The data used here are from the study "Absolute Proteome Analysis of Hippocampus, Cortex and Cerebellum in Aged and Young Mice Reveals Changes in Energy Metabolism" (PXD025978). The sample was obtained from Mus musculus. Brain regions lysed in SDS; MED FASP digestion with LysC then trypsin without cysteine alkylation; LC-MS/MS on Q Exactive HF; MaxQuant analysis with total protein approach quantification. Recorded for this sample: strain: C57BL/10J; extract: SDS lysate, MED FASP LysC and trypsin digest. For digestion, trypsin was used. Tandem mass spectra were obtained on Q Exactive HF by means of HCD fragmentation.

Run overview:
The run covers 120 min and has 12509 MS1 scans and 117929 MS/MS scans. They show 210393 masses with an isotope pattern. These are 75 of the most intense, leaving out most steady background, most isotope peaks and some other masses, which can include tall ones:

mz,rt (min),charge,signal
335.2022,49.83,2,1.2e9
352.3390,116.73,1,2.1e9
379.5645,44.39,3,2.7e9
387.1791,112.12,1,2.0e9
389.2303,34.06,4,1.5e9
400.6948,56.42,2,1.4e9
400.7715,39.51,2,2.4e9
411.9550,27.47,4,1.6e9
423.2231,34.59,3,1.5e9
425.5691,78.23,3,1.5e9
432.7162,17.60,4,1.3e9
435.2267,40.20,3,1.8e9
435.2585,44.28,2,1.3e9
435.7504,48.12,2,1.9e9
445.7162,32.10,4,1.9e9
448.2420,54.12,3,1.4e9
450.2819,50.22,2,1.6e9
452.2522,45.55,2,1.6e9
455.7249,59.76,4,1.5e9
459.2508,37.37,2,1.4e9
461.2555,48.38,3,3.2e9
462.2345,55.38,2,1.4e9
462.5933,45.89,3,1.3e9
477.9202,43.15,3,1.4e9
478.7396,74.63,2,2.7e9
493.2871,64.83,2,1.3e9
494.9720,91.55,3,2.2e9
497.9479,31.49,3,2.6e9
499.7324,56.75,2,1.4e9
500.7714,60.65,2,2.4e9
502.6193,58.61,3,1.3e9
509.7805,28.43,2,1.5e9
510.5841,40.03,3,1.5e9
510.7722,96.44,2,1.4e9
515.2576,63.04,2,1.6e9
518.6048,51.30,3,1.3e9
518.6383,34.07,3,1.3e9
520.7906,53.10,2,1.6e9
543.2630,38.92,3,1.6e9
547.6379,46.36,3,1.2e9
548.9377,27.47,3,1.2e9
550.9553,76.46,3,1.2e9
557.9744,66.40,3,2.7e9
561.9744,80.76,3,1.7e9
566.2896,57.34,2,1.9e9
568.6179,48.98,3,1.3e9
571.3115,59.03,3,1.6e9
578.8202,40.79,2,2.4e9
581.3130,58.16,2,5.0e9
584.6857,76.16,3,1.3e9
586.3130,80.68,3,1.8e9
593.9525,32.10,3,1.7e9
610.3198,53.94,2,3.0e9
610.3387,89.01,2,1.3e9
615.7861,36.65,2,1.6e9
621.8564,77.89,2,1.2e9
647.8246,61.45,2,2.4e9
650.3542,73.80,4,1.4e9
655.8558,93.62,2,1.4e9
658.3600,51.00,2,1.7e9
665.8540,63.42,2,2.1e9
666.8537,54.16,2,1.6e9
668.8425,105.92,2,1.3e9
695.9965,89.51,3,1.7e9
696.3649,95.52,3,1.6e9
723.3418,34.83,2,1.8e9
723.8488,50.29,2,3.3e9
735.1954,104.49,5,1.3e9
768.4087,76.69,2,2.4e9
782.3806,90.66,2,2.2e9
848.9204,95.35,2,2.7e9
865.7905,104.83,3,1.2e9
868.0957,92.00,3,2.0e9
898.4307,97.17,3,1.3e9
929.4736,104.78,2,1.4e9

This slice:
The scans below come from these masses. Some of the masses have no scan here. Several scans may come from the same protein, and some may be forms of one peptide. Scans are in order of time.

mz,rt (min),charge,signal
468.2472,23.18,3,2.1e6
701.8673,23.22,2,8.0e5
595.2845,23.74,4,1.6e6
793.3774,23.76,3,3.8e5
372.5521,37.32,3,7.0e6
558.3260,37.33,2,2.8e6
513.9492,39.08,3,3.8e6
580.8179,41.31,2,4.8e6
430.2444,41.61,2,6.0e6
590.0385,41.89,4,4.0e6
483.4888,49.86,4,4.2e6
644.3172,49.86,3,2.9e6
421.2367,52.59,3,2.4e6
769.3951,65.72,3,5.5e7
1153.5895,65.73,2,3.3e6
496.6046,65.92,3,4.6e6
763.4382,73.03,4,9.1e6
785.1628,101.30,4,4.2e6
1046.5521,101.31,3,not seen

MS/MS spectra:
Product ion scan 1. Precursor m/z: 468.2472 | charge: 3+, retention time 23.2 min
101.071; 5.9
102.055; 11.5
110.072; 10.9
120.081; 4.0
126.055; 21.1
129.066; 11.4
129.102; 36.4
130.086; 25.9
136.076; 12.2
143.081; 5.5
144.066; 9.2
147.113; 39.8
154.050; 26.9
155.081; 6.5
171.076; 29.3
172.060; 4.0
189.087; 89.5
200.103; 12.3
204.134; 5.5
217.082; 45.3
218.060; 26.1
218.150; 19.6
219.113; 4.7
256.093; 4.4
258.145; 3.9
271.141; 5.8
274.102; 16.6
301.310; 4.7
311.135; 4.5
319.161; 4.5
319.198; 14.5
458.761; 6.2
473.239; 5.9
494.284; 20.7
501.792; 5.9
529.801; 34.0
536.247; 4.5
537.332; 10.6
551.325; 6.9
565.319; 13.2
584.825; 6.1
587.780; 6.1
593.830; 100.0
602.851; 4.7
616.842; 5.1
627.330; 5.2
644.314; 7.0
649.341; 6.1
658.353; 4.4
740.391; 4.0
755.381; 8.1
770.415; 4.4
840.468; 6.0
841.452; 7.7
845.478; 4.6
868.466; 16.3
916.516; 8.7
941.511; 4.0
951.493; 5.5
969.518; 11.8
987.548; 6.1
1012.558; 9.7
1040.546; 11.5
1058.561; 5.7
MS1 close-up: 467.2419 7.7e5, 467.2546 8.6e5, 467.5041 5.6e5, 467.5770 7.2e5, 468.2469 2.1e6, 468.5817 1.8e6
What each peak is:
147.113	y1 +K
218.150	y2 +A
319.198	y3 +T
845.478	y8
916.516	y9 +A
458.761	y9++
494.284	y10++ +A
529.801	y11++ +A
565.319	y12++ +A
593.830	y13++ +G
658.353	y14++ +E
217.082	b2 +SE
274.102	b3 +G
129.102	y1-H2O
130.086	y1-NH3
584.825	y13-H2O++
649.341	y14-H2O++
256.093	b3-H2O
189.087	a2
101.071	internal GA-CO
129.066	internal GA
143.081	internal AA
200.103	internal GAA
271.141	internal GAAA
102.055	immonium E
Ranking:
* SEGAAAAERGAITAK: 99%
Protein: Ubiquitin carboxyl-terminal hydrolase 8 (Usp8, Q80U87)

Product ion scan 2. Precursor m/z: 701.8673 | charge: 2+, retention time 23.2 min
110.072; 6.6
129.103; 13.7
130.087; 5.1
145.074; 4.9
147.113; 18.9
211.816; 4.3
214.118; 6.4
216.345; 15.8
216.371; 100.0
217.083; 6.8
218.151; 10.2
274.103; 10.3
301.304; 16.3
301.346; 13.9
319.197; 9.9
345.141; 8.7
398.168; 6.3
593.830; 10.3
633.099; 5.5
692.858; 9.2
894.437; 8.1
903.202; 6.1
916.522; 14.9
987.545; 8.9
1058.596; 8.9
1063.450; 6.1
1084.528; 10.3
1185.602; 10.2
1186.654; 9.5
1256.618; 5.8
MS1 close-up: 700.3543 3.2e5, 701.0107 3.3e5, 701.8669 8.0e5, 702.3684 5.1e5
Same neutral mass as scan 1, in a different charge state and at about the same time. Shared peaks include that scan's b2, b3, y1, y2, y3, y9 and y13++.
What each peak is:
147.113	y1 +K
218.151	y2 +A
319.197	y3 +T
916.522	y9
1058.596	y11 +AA
1186.654	y13 +GA
593.830	y13++
217.083	b2 +SE
274.103	b3 +G
345.141	b4 +A
1084.528	b12
1256.618	b14 +TA
129.103	y1-H2O
130.087	y1-NH3
398.168	b5-H2O
692.858	p-H2O++
214.118	internal AAA
Ranking:
* SEGAAAAERGAITAK: 99%
Protein: Ubiquitin carboxyl-terminal hydrolase 8 (Usp8, Q80U87)

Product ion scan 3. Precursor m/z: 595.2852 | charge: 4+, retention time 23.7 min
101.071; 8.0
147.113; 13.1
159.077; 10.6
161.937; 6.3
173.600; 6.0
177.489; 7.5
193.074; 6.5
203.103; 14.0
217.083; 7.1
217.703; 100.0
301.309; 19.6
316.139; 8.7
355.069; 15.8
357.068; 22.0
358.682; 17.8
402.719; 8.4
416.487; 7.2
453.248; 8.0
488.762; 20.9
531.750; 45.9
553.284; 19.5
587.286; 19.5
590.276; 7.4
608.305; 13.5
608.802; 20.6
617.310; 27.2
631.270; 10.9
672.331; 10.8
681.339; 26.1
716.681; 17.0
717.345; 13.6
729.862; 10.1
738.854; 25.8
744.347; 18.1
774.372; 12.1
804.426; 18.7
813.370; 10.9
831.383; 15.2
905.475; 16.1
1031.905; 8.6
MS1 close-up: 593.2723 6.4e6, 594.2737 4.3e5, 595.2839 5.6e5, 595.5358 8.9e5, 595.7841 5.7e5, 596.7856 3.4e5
What each peak is:
147.113	y1 +K
804.426	y7
402.719	y7++
905.475	y8 +T
453.248	y8++
488.762	y9++ +A
553.284	y10++ +E
617.310	y11++ +Q
681.339	y13++ +GA
738.854	y14++ +D
774.372	y15++ +A
716.681	y20+++
631.270	b5
316.139	b5++
744.347	b6 +L
831.383	b7 +S
608.305	y11-H2O++
608.802	y11-NH3++
672.331	y13-H2O++
813.370	b7-H2O
203.103	a2
159.077	internal SA
101.071	immonium Q
Ranking:
* TEDRELSADGAQEATGTQRQSK: 99%
Protein: Ubiquitin carboxyl-terminal hydrolase 8 (Usp8, Q80U87)

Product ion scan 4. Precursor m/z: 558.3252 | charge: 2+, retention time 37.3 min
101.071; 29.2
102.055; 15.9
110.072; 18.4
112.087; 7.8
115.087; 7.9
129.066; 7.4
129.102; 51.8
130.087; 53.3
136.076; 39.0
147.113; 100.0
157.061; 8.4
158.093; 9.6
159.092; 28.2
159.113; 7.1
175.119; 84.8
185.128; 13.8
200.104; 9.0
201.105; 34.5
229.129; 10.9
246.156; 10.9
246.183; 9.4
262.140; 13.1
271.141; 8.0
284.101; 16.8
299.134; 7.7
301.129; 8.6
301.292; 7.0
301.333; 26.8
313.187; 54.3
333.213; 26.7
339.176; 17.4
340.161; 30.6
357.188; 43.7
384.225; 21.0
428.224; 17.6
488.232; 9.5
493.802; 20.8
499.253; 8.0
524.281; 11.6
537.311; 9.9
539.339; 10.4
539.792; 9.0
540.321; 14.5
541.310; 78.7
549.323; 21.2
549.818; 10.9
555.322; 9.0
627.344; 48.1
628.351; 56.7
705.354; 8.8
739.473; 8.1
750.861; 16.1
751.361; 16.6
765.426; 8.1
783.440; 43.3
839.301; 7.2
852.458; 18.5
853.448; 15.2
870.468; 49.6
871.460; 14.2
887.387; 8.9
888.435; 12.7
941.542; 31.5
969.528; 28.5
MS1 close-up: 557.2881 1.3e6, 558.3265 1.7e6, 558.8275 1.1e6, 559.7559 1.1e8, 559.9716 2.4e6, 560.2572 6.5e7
What each peak is:
147.113	y1 +K
246.183	y2 +V
333.213	y3 +S
493.802	y9++
357.188	b3 +EAR
555.322	b5 +VV
783.440	b7 +LD
870.468	b8 +S
969.528	b9 +V
129.102	y1-H2O
130.087	y1-NH3
339.176	b3-H2O
340.161	b3-NH3
537.311	b5-H2O
765.426	b7-H2O
852.458	b8-H2O
853.448	b8-NH3
102.055	a1
941.542	a9
549.323	p-H2O++
549.818	p-NH3++
112.087	immonium R-NH3
Ranking:
* EARVVLDSVK: 99%
Protein: Tubulin-specific chaperone A (Tbca, P48428)

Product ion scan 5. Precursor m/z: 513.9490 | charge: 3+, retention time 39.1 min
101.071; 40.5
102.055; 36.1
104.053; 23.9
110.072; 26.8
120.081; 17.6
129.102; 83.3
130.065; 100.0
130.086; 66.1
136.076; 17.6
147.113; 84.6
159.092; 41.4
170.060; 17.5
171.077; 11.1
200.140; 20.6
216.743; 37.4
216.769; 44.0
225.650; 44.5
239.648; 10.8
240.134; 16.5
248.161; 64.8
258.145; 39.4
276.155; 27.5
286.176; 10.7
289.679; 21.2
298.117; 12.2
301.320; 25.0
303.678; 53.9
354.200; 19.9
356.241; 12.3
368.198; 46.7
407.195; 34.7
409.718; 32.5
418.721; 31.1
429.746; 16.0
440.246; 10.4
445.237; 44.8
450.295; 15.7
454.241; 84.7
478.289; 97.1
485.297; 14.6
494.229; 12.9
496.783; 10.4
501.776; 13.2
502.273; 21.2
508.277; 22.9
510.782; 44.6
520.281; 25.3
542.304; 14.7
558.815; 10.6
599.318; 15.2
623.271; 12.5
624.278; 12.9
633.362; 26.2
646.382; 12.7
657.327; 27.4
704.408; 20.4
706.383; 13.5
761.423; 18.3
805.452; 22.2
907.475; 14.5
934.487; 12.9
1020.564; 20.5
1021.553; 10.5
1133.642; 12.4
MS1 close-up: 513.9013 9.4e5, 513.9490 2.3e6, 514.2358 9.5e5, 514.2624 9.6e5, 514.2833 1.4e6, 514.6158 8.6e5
What each peak is:
147.113	y1 +K
276.155	y2 +E
407.195	y3 +M
520.281	y4 +L
633.362	y5 +L
704.408	y6 +A
805.452	y7 +T
934.487	y8 +E
478.289	b4
239.648	b4++
303.678	b5++ +Q
368.198	b6++ +E
418.721	b7++ +T
907.475	b8 +A
454.241	b8++
1020.564	b9 +L
510.782	b9++
1133.642	b10 +L
129.102	y1-H2O
130.086	y1-NH3
258.145	y2-H2O
502.273	y4-H2O
409.718	b7-H2O++
445.237	b8-H2O++
501.776	b9-H2O++
558.815	b10-NH3++
450.295	a4
508.277	p-NH3+++
286.176	internal TAL
101.071	immonium Q
102.055	immonium E
104.053	immonium M
110.072	immonium H
Ranking:
* ARIHQETALLMEK: 99%
Protein: Ubiquitin carboxyl-terminal hydrolase 8 (Usp8, Q80U87)

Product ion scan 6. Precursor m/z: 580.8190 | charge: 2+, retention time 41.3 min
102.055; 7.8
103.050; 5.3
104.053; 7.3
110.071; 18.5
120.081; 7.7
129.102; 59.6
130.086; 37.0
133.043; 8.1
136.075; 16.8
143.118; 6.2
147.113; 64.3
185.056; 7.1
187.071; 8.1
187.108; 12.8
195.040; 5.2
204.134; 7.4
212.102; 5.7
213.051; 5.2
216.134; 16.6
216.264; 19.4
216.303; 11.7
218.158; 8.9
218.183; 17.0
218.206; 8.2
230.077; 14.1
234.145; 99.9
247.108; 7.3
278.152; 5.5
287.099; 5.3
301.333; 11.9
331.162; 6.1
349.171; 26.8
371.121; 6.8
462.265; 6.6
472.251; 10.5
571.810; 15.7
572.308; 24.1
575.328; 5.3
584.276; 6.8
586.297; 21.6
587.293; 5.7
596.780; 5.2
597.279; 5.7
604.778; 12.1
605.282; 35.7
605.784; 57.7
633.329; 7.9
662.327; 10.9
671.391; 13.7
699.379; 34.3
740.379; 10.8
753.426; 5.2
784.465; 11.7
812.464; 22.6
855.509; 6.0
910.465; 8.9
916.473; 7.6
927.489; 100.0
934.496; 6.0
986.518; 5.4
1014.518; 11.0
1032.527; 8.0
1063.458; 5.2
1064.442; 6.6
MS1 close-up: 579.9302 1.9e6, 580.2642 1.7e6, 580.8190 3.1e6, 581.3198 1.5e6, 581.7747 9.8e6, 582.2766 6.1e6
What each peak is:
147.113	y1 +K
234.145	y2 +S
349.171	y3 +D
472.251	b4
586.297	b5 +N
699.379	b6 +L
812.464	b7 +L
927.489	b8 +D
1014.518	b9 +S
129.102	y1-H2O
130.086	y1-NH3
216.134	y2-H2O
331.162	y3-H2O
986.518	y9-H2O
910.465	b8-NH3
784.465	a7
571.810	p-H2O++
572.308	p-NH3++
187.108	internal SV
102.055	immonium E
Ranking:
* RSVENLLDSK: 99%
Protein: Ubiquitin carboxyl-terminal hydrolase 8 (Usp8, Q80U87)

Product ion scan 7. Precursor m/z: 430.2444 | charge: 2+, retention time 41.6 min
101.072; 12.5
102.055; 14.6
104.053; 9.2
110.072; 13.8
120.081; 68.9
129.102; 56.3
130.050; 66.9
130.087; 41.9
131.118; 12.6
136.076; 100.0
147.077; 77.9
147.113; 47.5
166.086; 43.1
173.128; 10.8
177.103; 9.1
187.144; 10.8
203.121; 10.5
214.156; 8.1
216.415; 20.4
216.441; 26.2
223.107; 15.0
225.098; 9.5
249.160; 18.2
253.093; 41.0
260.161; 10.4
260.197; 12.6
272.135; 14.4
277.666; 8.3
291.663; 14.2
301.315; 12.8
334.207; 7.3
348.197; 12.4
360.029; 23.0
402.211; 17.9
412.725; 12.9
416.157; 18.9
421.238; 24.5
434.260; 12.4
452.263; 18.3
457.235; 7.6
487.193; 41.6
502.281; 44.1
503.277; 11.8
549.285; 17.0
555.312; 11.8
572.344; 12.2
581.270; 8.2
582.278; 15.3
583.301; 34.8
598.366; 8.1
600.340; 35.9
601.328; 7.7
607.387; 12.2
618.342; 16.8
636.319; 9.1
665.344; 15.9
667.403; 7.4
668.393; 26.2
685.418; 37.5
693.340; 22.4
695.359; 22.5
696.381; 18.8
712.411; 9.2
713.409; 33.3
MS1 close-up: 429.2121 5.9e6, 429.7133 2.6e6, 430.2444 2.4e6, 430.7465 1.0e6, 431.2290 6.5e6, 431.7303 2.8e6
What each peak is:
147.077	y1 +Q
260.161	y2 +L
618.342	y5 +RAM
600.340	b5
713.409	b6 +L
130.050	y1-NH3
452.263	b4-NH3
583.301	b5-NH3
291.663	b5-H2O++
696.381	b6-NH3
101.072	a1
214.156	a2
685.418	a6
421.238	p-H2O++
104.053	immonium M
Ranking:
* QIRAMLQ: 90%
Protein: CYFIP-related Rac1 interactor A (Cyria, Q8BHZ0)

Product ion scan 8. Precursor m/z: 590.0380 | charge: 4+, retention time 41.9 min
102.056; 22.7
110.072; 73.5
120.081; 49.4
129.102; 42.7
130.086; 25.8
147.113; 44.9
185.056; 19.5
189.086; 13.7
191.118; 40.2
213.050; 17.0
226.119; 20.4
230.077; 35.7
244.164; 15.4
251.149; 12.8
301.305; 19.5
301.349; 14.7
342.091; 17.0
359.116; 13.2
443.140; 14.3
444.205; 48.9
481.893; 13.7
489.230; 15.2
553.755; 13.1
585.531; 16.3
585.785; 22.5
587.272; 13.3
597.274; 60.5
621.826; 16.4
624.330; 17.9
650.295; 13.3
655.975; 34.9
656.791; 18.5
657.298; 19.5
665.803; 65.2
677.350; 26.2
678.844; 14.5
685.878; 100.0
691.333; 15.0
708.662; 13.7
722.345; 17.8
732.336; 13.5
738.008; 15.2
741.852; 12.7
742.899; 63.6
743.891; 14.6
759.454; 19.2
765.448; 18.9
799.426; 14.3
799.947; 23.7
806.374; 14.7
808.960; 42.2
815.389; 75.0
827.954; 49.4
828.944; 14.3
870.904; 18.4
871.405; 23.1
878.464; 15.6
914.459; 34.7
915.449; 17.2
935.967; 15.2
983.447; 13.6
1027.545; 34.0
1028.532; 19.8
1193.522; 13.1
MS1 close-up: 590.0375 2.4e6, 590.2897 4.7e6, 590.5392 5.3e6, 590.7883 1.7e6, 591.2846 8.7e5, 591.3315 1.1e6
What each peak is:
147.113	y1 +K
489.230	y10++
553.755	y11++ +E
597.274	y12++ +S
665.803	y13++ +H
444.205	y13+++
722.345	y14++ +L
481.893	y14+++
691.333	y20+++
587.272	b5
815.389	b7 +LD
914.459	b8 +V
1027.545	b9 +L
708.662	b20+++
129.102	y1-H2O
130.086	y1-NH3
656.791	y13-H2O++
657.298	y13-NH3++
102.056	a1
585.531	p-H2O++++
585.785	p-NH3++++
251.149	internal LH
110.072	immonium H
Ranking:
* ERETALDVLHSESSDRGGPSSK: 90%
Protein: Merlin (Nf2, P46662)

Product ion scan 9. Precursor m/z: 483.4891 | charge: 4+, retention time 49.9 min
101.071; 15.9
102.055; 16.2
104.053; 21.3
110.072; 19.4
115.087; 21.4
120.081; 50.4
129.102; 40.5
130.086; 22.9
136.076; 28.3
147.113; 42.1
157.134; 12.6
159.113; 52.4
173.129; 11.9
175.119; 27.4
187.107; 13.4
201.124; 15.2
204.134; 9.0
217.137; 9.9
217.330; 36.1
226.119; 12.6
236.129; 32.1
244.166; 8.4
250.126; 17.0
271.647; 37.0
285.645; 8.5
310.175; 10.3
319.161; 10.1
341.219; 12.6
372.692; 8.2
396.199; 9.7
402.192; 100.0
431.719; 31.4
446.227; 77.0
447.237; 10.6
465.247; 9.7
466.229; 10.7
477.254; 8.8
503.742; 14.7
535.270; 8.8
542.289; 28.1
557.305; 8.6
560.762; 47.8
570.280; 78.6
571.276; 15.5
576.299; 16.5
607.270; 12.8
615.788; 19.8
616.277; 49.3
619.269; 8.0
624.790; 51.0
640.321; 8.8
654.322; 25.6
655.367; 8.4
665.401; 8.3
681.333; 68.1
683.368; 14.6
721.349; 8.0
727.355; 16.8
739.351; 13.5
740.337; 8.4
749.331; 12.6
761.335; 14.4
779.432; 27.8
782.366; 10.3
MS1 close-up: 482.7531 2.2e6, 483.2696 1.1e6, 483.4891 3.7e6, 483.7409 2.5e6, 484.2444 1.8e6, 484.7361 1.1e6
What each peak is:
175.119	y1 +R
372.692	y5++
446.227	y6++ +F
503.742	y7++ +D
560.762	y8++ +N
624.790	y9++ +Q
681.333	y10++ +I
402.192	b3 +MRN
250.126	b4++ +P
570.280	b5 +A
285.645	b5++
683.368	b6 +I
477.254	y3-NH3
640.321	y4-NH3
727.355	y5-NH3
615.788	y9-H2O++
616.277	y9-NH3++
542.289	a5
655.367	a6
101.071	immonium Q
104.053	immonium M
120.081	immonium F
136.076	immonium Y
Ranking:
* MRNPAIQNDFSYYRR: 99%
Protein: CYFIP-related Rac1 interactor A (Cyria, Q8BHZ0)

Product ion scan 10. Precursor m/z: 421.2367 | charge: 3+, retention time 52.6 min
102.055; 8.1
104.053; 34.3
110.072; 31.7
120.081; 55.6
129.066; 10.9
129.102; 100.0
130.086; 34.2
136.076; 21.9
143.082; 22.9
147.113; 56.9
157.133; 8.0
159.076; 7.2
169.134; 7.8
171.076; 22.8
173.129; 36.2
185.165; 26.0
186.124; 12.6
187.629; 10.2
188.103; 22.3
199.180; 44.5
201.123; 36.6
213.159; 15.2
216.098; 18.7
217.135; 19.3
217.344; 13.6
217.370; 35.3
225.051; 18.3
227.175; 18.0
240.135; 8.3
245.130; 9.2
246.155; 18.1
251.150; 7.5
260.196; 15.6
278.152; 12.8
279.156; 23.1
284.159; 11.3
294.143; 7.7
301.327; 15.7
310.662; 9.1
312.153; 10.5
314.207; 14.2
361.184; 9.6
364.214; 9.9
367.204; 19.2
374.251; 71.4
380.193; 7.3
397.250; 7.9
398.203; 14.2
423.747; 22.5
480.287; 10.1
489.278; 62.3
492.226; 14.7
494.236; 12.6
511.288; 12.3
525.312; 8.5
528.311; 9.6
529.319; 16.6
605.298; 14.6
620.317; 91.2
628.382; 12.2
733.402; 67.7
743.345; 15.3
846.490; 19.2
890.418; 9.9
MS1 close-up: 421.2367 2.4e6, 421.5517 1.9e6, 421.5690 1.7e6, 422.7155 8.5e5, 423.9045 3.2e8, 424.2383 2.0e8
What each peak is:
147.113	y1 +K
374.251	y3 +AR
187.629	y3++
489.278	y4 +D
620.317	y5 +M
310.662	y5++
733.402	y6 +I
367.204	y6++
846.490	y7 +I
423.747	y7++
480.287	y8++ +L
216.098	b2 +NT
129.102	y1-H2O
130.086	y1-NH3
398.203	b4-H2O
511.288	b5-H2O
188.103	a2
314.207	internal SLI
104.053	immonium M
Ranking:
* NTSLIIMDARK: 99%
Protein: Ubiquitin carboxyl-terminal hydrolase 8 (Usp8, Q80U87)

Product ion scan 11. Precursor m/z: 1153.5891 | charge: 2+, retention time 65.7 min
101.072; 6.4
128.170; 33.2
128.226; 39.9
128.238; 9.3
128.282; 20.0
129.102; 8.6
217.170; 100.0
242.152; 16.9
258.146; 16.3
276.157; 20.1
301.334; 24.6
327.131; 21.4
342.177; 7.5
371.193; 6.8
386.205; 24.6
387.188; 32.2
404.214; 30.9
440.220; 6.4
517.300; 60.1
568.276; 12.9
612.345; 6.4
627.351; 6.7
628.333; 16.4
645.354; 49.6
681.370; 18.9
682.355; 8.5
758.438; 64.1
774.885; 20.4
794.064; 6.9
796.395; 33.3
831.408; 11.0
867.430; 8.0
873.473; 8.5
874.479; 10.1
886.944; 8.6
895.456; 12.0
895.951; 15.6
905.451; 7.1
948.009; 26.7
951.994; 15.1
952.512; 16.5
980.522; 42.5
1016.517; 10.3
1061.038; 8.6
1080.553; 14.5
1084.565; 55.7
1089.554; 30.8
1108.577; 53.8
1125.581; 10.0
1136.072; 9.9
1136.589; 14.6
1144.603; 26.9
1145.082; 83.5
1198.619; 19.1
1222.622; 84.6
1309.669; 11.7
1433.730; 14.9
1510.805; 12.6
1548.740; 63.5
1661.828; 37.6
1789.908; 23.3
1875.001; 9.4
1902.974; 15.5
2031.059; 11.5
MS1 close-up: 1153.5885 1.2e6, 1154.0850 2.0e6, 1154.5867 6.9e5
What each peak is:
276.157	y2 +EK
404.214	y3 +Q
517.300	y4 +L
645.354	y5 +Q
758.438	y6 +I
873.473	y7 +D
1084.565	y9 +PN
1198.619	y10 +N
1510.805	y13 +AIQ
948.009	y16++ +IRD
1061.038	y18++ +PE
1089.554	y19++ +G
681.370	b7
796.395	b8 +D
867.430	b9 +A
980.522	b10 +I
1108.577	b11 +Q
1222.622	b12 +N
1433.730	b14 +PN
1548.740	b15 +D
774.885	b15++
1661.828	b16 +I
831.408	b16++
1789.908	b17 +Q
895.456	b17++
1902.974	b18 +L
951.994	b18++
2031.059	b19 +Q
1080.553	b20++ +E
129.102	y1-H2O
258.146	y2-H2O
386.205	y3-H2O
387.188	y3-NH3
627.351	y5-H2O
628.333	y5-NH3
886.944	b17-NH3++
101.072	a2
1144.603	p-H2O++
1145.082	p-NH3++
242.152	internal IQ
327.131	internal PND
371.193	internal LQE
568.276	internal PNDIQ
682.355	internal PEIRDA
895.951	b17++ isotope
Ranking:
* GAGPEIRDAIQNPNDIQLQEK: 99%
Protein: CYFIP-related Rac1 interactor A (Cyria, Q8BHZ0)

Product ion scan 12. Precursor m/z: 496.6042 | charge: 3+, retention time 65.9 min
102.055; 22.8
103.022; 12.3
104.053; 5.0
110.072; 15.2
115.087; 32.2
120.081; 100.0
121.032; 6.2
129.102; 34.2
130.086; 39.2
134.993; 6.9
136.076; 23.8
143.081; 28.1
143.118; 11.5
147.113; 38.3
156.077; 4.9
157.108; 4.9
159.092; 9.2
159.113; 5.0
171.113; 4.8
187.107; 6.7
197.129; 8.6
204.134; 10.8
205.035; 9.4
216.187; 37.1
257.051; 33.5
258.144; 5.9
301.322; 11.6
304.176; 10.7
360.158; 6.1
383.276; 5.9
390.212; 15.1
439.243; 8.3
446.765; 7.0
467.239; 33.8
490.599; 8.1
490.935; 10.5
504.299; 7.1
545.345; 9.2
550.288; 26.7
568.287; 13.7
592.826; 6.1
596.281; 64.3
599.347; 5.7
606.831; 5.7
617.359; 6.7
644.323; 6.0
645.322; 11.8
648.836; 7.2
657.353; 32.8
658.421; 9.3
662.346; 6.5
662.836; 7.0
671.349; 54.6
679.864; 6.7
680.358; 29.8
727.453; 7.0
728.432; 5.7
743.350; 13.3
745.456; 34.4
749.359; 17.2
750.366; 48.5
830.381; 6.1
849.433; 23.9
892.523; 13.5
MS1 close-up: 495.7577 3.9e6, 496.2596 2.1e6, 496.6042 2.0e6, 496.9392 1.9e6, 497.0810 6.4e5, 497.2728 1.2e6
What each peak is:
147.113	y1 +K
545.345	y4 +RLE
658.421	y5 +I
745.456	y6 +S
892.523	y7 +F
446.765	y7++
304.176	b2 +RF
467.239	b3 +Y
596.281	b4 +E
743.350	b5 +F
830.381	b6 +S
550.288	b8++ +IR
606.831	b9++ +L
671.349	b10++ +E
129.102	y1-H2O
130.086	y1-NH3
258.144	y2-H2O
728.432	y6-NH3
657.353	y10-H2O++
662.346	b10-H2O++
662.836	b10-NH3++
439.243	a3
568.287	a4
490.599	p-H2O+++
383.276	internal IRL
102.055	immonium E
120.081	immonium F
136.076	immonium Y
490.935	p-H2O+++ isotope
Ranking:
* RFYEFSIRLEK: 99%
Protein: CYFIP-related Rac1 interactor A (Cyria, Q8BHZ0)

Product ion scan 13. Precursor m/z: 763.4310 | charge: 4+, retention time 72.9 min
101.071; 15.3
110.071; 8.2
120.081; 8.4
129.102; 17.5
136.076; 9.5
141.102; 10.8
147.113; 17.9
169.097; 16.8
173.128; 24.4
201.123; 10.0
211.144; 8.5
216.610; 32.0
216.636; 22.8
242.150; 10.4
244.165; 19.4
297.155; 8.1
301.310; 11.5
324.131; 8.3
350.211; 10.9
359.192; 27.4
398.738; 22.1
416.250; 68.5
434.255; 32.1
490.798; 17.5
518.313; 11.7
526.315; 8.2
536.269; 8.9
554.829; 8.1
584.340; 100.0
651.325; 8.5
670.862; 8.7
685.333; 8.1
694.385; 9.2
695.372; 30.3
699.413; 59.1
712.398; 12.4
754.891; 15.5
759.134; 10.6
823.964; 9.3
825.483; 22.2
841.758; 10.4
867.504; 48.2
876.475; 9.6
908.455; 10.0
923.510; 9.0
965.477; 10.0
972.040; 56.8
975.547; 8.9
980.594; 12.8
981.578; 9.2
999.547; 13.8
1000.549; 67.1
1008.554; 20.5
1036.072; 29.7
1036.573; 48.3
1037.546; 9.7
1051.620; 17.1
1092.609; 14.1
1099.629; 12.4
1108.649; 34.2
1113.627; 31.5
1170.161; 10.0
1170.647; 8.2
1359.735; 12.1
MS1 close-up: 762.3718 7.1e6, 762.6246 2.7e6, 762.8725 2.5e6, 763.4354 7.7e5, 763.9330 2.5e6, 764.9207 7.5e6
What each peak is:
147.113	y1 +K
416.250	y4 +PAT
584.340	y6 +PA
712.398	y7 +Q
825.483	y8 +I
518.313	y10++ +PI
823.964	y16++
923.510	y19++ +GAA
972.040	y20++ +P
1000.549	y21++ +G
1036.072	y22++ +A
1092.609	y23++ +L
699.413	b6
350.211	b6++
398.738	b7++ +P
867.504	b8 +A
434.255	b8++
980.594	b9 +L
490.798	b9++
1051.620	b10 +A
526.315	b10++
1108.649	b11 +G
554.829	b11++
1008.554	b21++
1113.627	b23++ +PI
1170.161	b24++ +I
129.102	y1-H2O
694.385	y7-H2O
695.372	y7-NH3
999.547	b21-H2O++
141.102	internal PA-CO
169.097	internal PA
173.128	internal LS-CO
201.123	internal LS
211.144	internal PI
242.150	internal IQ
297.155	internal QPA
101.071	immonium Q
1036.573	y22++ isotope
Ranking:
* LRLSTQPALAGPGAAPRAEASPIIQPAPATK: 90%
Protein: Ubiquitin carboxyl-terminal hydrolase 8 (Usp8, Q80U87)

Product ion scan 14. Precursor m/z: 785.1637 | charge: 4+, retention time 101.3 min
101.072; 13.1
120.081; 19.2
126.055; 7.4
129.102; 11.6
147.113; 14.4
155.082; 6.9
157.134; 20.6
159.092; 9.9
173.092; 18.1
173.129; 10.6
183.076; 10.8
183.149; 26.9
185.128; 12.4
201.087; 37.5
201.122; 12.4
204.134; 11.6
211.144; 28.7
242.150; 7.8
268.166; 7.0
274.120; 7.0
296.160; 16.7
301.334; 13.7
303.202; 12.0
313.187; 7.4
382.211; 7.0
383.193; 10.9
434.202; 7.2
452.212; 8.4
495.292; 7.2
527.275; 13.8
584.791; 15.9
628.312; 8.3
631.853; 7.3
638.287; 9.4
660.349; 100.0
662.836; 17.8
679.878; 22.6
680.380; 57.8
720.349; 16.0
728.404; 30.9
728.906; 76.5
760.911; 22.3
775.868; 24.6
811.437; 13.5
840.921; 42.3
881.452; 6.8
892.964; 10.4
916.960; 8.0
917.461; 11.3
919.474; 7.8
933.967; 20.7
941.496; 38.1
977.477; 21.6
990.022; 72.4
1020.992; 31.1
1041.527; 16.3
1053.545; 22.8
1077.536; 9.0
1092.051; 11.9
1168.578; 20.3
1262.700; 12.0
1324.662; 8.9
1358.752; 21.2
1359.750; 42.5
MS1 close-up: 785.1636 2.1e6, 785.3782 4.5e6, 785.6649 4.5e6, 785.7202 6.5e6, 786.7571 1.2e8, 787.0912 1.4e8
What each peak is:
147.113	y1 +K
760.911	y13++
811.437	y14++ +T
892.964	y15++ +Y
941.496	y16++ +P
990.022	y17++ +P
660.349	y17+++
1041.527	y18++ +C
1092.051	y19++ +T
185.128	b2 +AL
313.187	b3 +Q
129.102	y1-H2O
201.122	y2-NH3
296.160	b3-NH3
382.211	b4-H2O
383.193	b4-NH3
495.292	b5-H2O
157.134	a2
101.072	immonium Q
Ranking:
* ALQSLLESLTCPPYTPTQHLEREQALAK: 90%
Protein: CYFIP-related Rac1 interactor A (Cyria, Q8BHZ0)
Another precursor seems to contribute: EALSSWLQDGVDGFQFRDVGK (3+, m/z 785.38): b2 201.087, y2 204.134, y3 303.202, y9 1053.545, y10 1168.578, y12 1324.662

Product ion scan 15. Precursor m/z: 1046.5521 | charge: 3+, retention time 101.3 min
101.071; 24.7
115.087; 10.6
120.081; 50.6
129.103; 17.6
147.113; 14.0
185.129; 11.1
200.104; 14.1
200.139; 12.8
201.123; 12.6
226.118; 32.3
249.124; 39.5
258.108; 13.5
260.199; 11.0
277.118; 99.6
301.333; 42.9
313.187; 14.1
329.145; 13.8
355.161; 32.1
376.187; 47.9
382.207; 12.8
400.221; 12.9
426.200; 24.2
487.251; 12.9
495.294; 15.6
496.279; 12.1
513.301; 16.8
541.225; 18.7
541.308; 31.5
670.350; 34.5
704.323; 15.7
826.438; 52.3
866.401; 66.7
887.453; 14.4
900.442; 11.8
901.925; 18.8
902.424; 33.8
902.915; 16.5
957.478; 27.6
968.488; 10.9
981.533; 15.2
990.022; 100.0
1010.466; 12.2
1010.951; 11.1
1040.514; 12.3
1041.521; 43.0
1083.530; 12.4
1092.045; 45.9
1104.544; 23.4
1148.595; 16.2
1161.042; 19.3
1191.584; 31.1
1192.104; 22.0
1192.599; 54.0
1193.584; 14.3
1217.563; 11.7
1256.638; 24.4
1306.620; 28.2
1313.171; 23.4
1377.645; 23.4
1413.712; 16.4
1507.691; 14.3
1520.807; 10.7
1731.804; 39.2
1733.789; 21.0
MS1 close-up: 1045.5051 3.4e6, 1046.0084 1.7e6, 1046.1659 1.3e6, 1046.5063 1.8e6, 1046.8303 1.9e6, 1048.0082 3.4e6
The same neutral mass as scan 14, at another charge and at about the same time. Shared peaks include scan 14's b2, b3, y1, y17++, y18++ and y19++.
What each peak is:
147.113	y1 +K
1520.807	y13
990.022	y17++
1041.521	y18++ +C
1092.045	y19++ +T
1148.595	y20++ +L
1192.104	y21++ +S
1313.171	y23++ +LE
185.129	b2 +AL
313.187	b3 +Q
400.221	b4 +S
513.301	b5 +L
1256.638	b12
129.103	y1-H2O
200.139	y2-H2O
201.123	y2-NH3
1083.530	y19-NH3++
382.207	b4-H2O
495.294	b5-H2O
496.279	b5-NH3
329.145	internal EQA
101.071	immonium Q
1192.599	y21++ isotope
Ranking:
* ALQSLLESLTCPPYTPTQHLEREQALAK: 90%
Protein: CYFIP-related Rac1 interactor A (Cyria, Q8BHZ0)
Another precursor seems to contribute: FEVAQELTLSSEAPQEADSFMGVESGHIK (3+, m/z 1046.16): y2 260.199, b2 277.118, b3 376.187, y5 541.308, y6 670.350, b6 704.323, y8 826.438, y9 957.478, y10 1104.544, y11 1191.584, y13 1377.645, y16 1731.804

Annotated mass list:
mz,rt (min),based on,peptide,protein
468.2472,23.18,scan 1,SEGAAAAERGAITAK,Usp8
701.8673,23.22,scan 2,SEGAAAAERGAITAK,Usp8
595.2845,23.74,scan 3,TEDRELSADGAQEATGTQRQSK,Usp8
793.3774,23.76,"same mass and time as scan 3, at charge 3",TEDRELSADGAQEATGTQRQSK,Usp8
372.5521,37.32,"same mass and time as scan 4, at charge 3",EARVVLDSVK,Tbca
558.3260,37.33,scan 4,EARVVLDSVK,Tbca
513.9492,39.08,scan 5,ARIHQETALLMEK,Usp8
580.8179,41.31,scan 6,RSVENLLDSK,Usp8
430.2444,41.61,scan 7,QIRAMLQ,Cyria
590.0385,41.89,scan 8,ERETALDVLHSESSDRGGPSSK,Nf2
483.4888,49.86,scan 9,MRNPAIQNDFSYYRR,Cyria
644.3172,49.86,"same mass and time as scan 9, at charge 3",MRNPAIQNDFSYYRR,Cyria
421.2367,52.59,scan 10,NTSLIIMDARK,Usp8
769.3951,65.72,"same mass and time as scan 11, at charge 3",GAGPEIRDAIQNPNDIQLQEK,Cyria
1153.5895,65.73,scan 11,GAGPEIRDAIQNPNDIQLQEK,Cyria
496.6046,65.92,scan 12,RFYEFSIRLEK,Cyria
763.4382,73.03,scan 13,LRLSTQPALAGPGAAPRAEASPIIQPAPATK,Usp8
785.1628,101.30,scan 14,ALQSLLESLTCPPYTPTQHLEREQALAK,Cyria
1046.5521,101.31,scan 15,ALQSLLESLTCPPYTPTQHLEREQALAK,Cyria

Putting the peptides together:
- Scans 1, 2, 3, 5, 6, 10 and 13: 6 peptides of Ubiquitin carboxyl-terminal hydrolase 8 (Usp8, Q80U87). These scans cover residues 152-161, 172-186, 196-206, 372-402, 457-469 and 529-550 of its 1080 residues.
- Scans 7, 9, 11, 12, 14 and 15: 5 peptides of CYFIP-related Rac1 interactor A (Cyria, Q8BHZ0). These scans cover residues 57-77, 91-129, 146-160 and 317-323 of its 323 residues.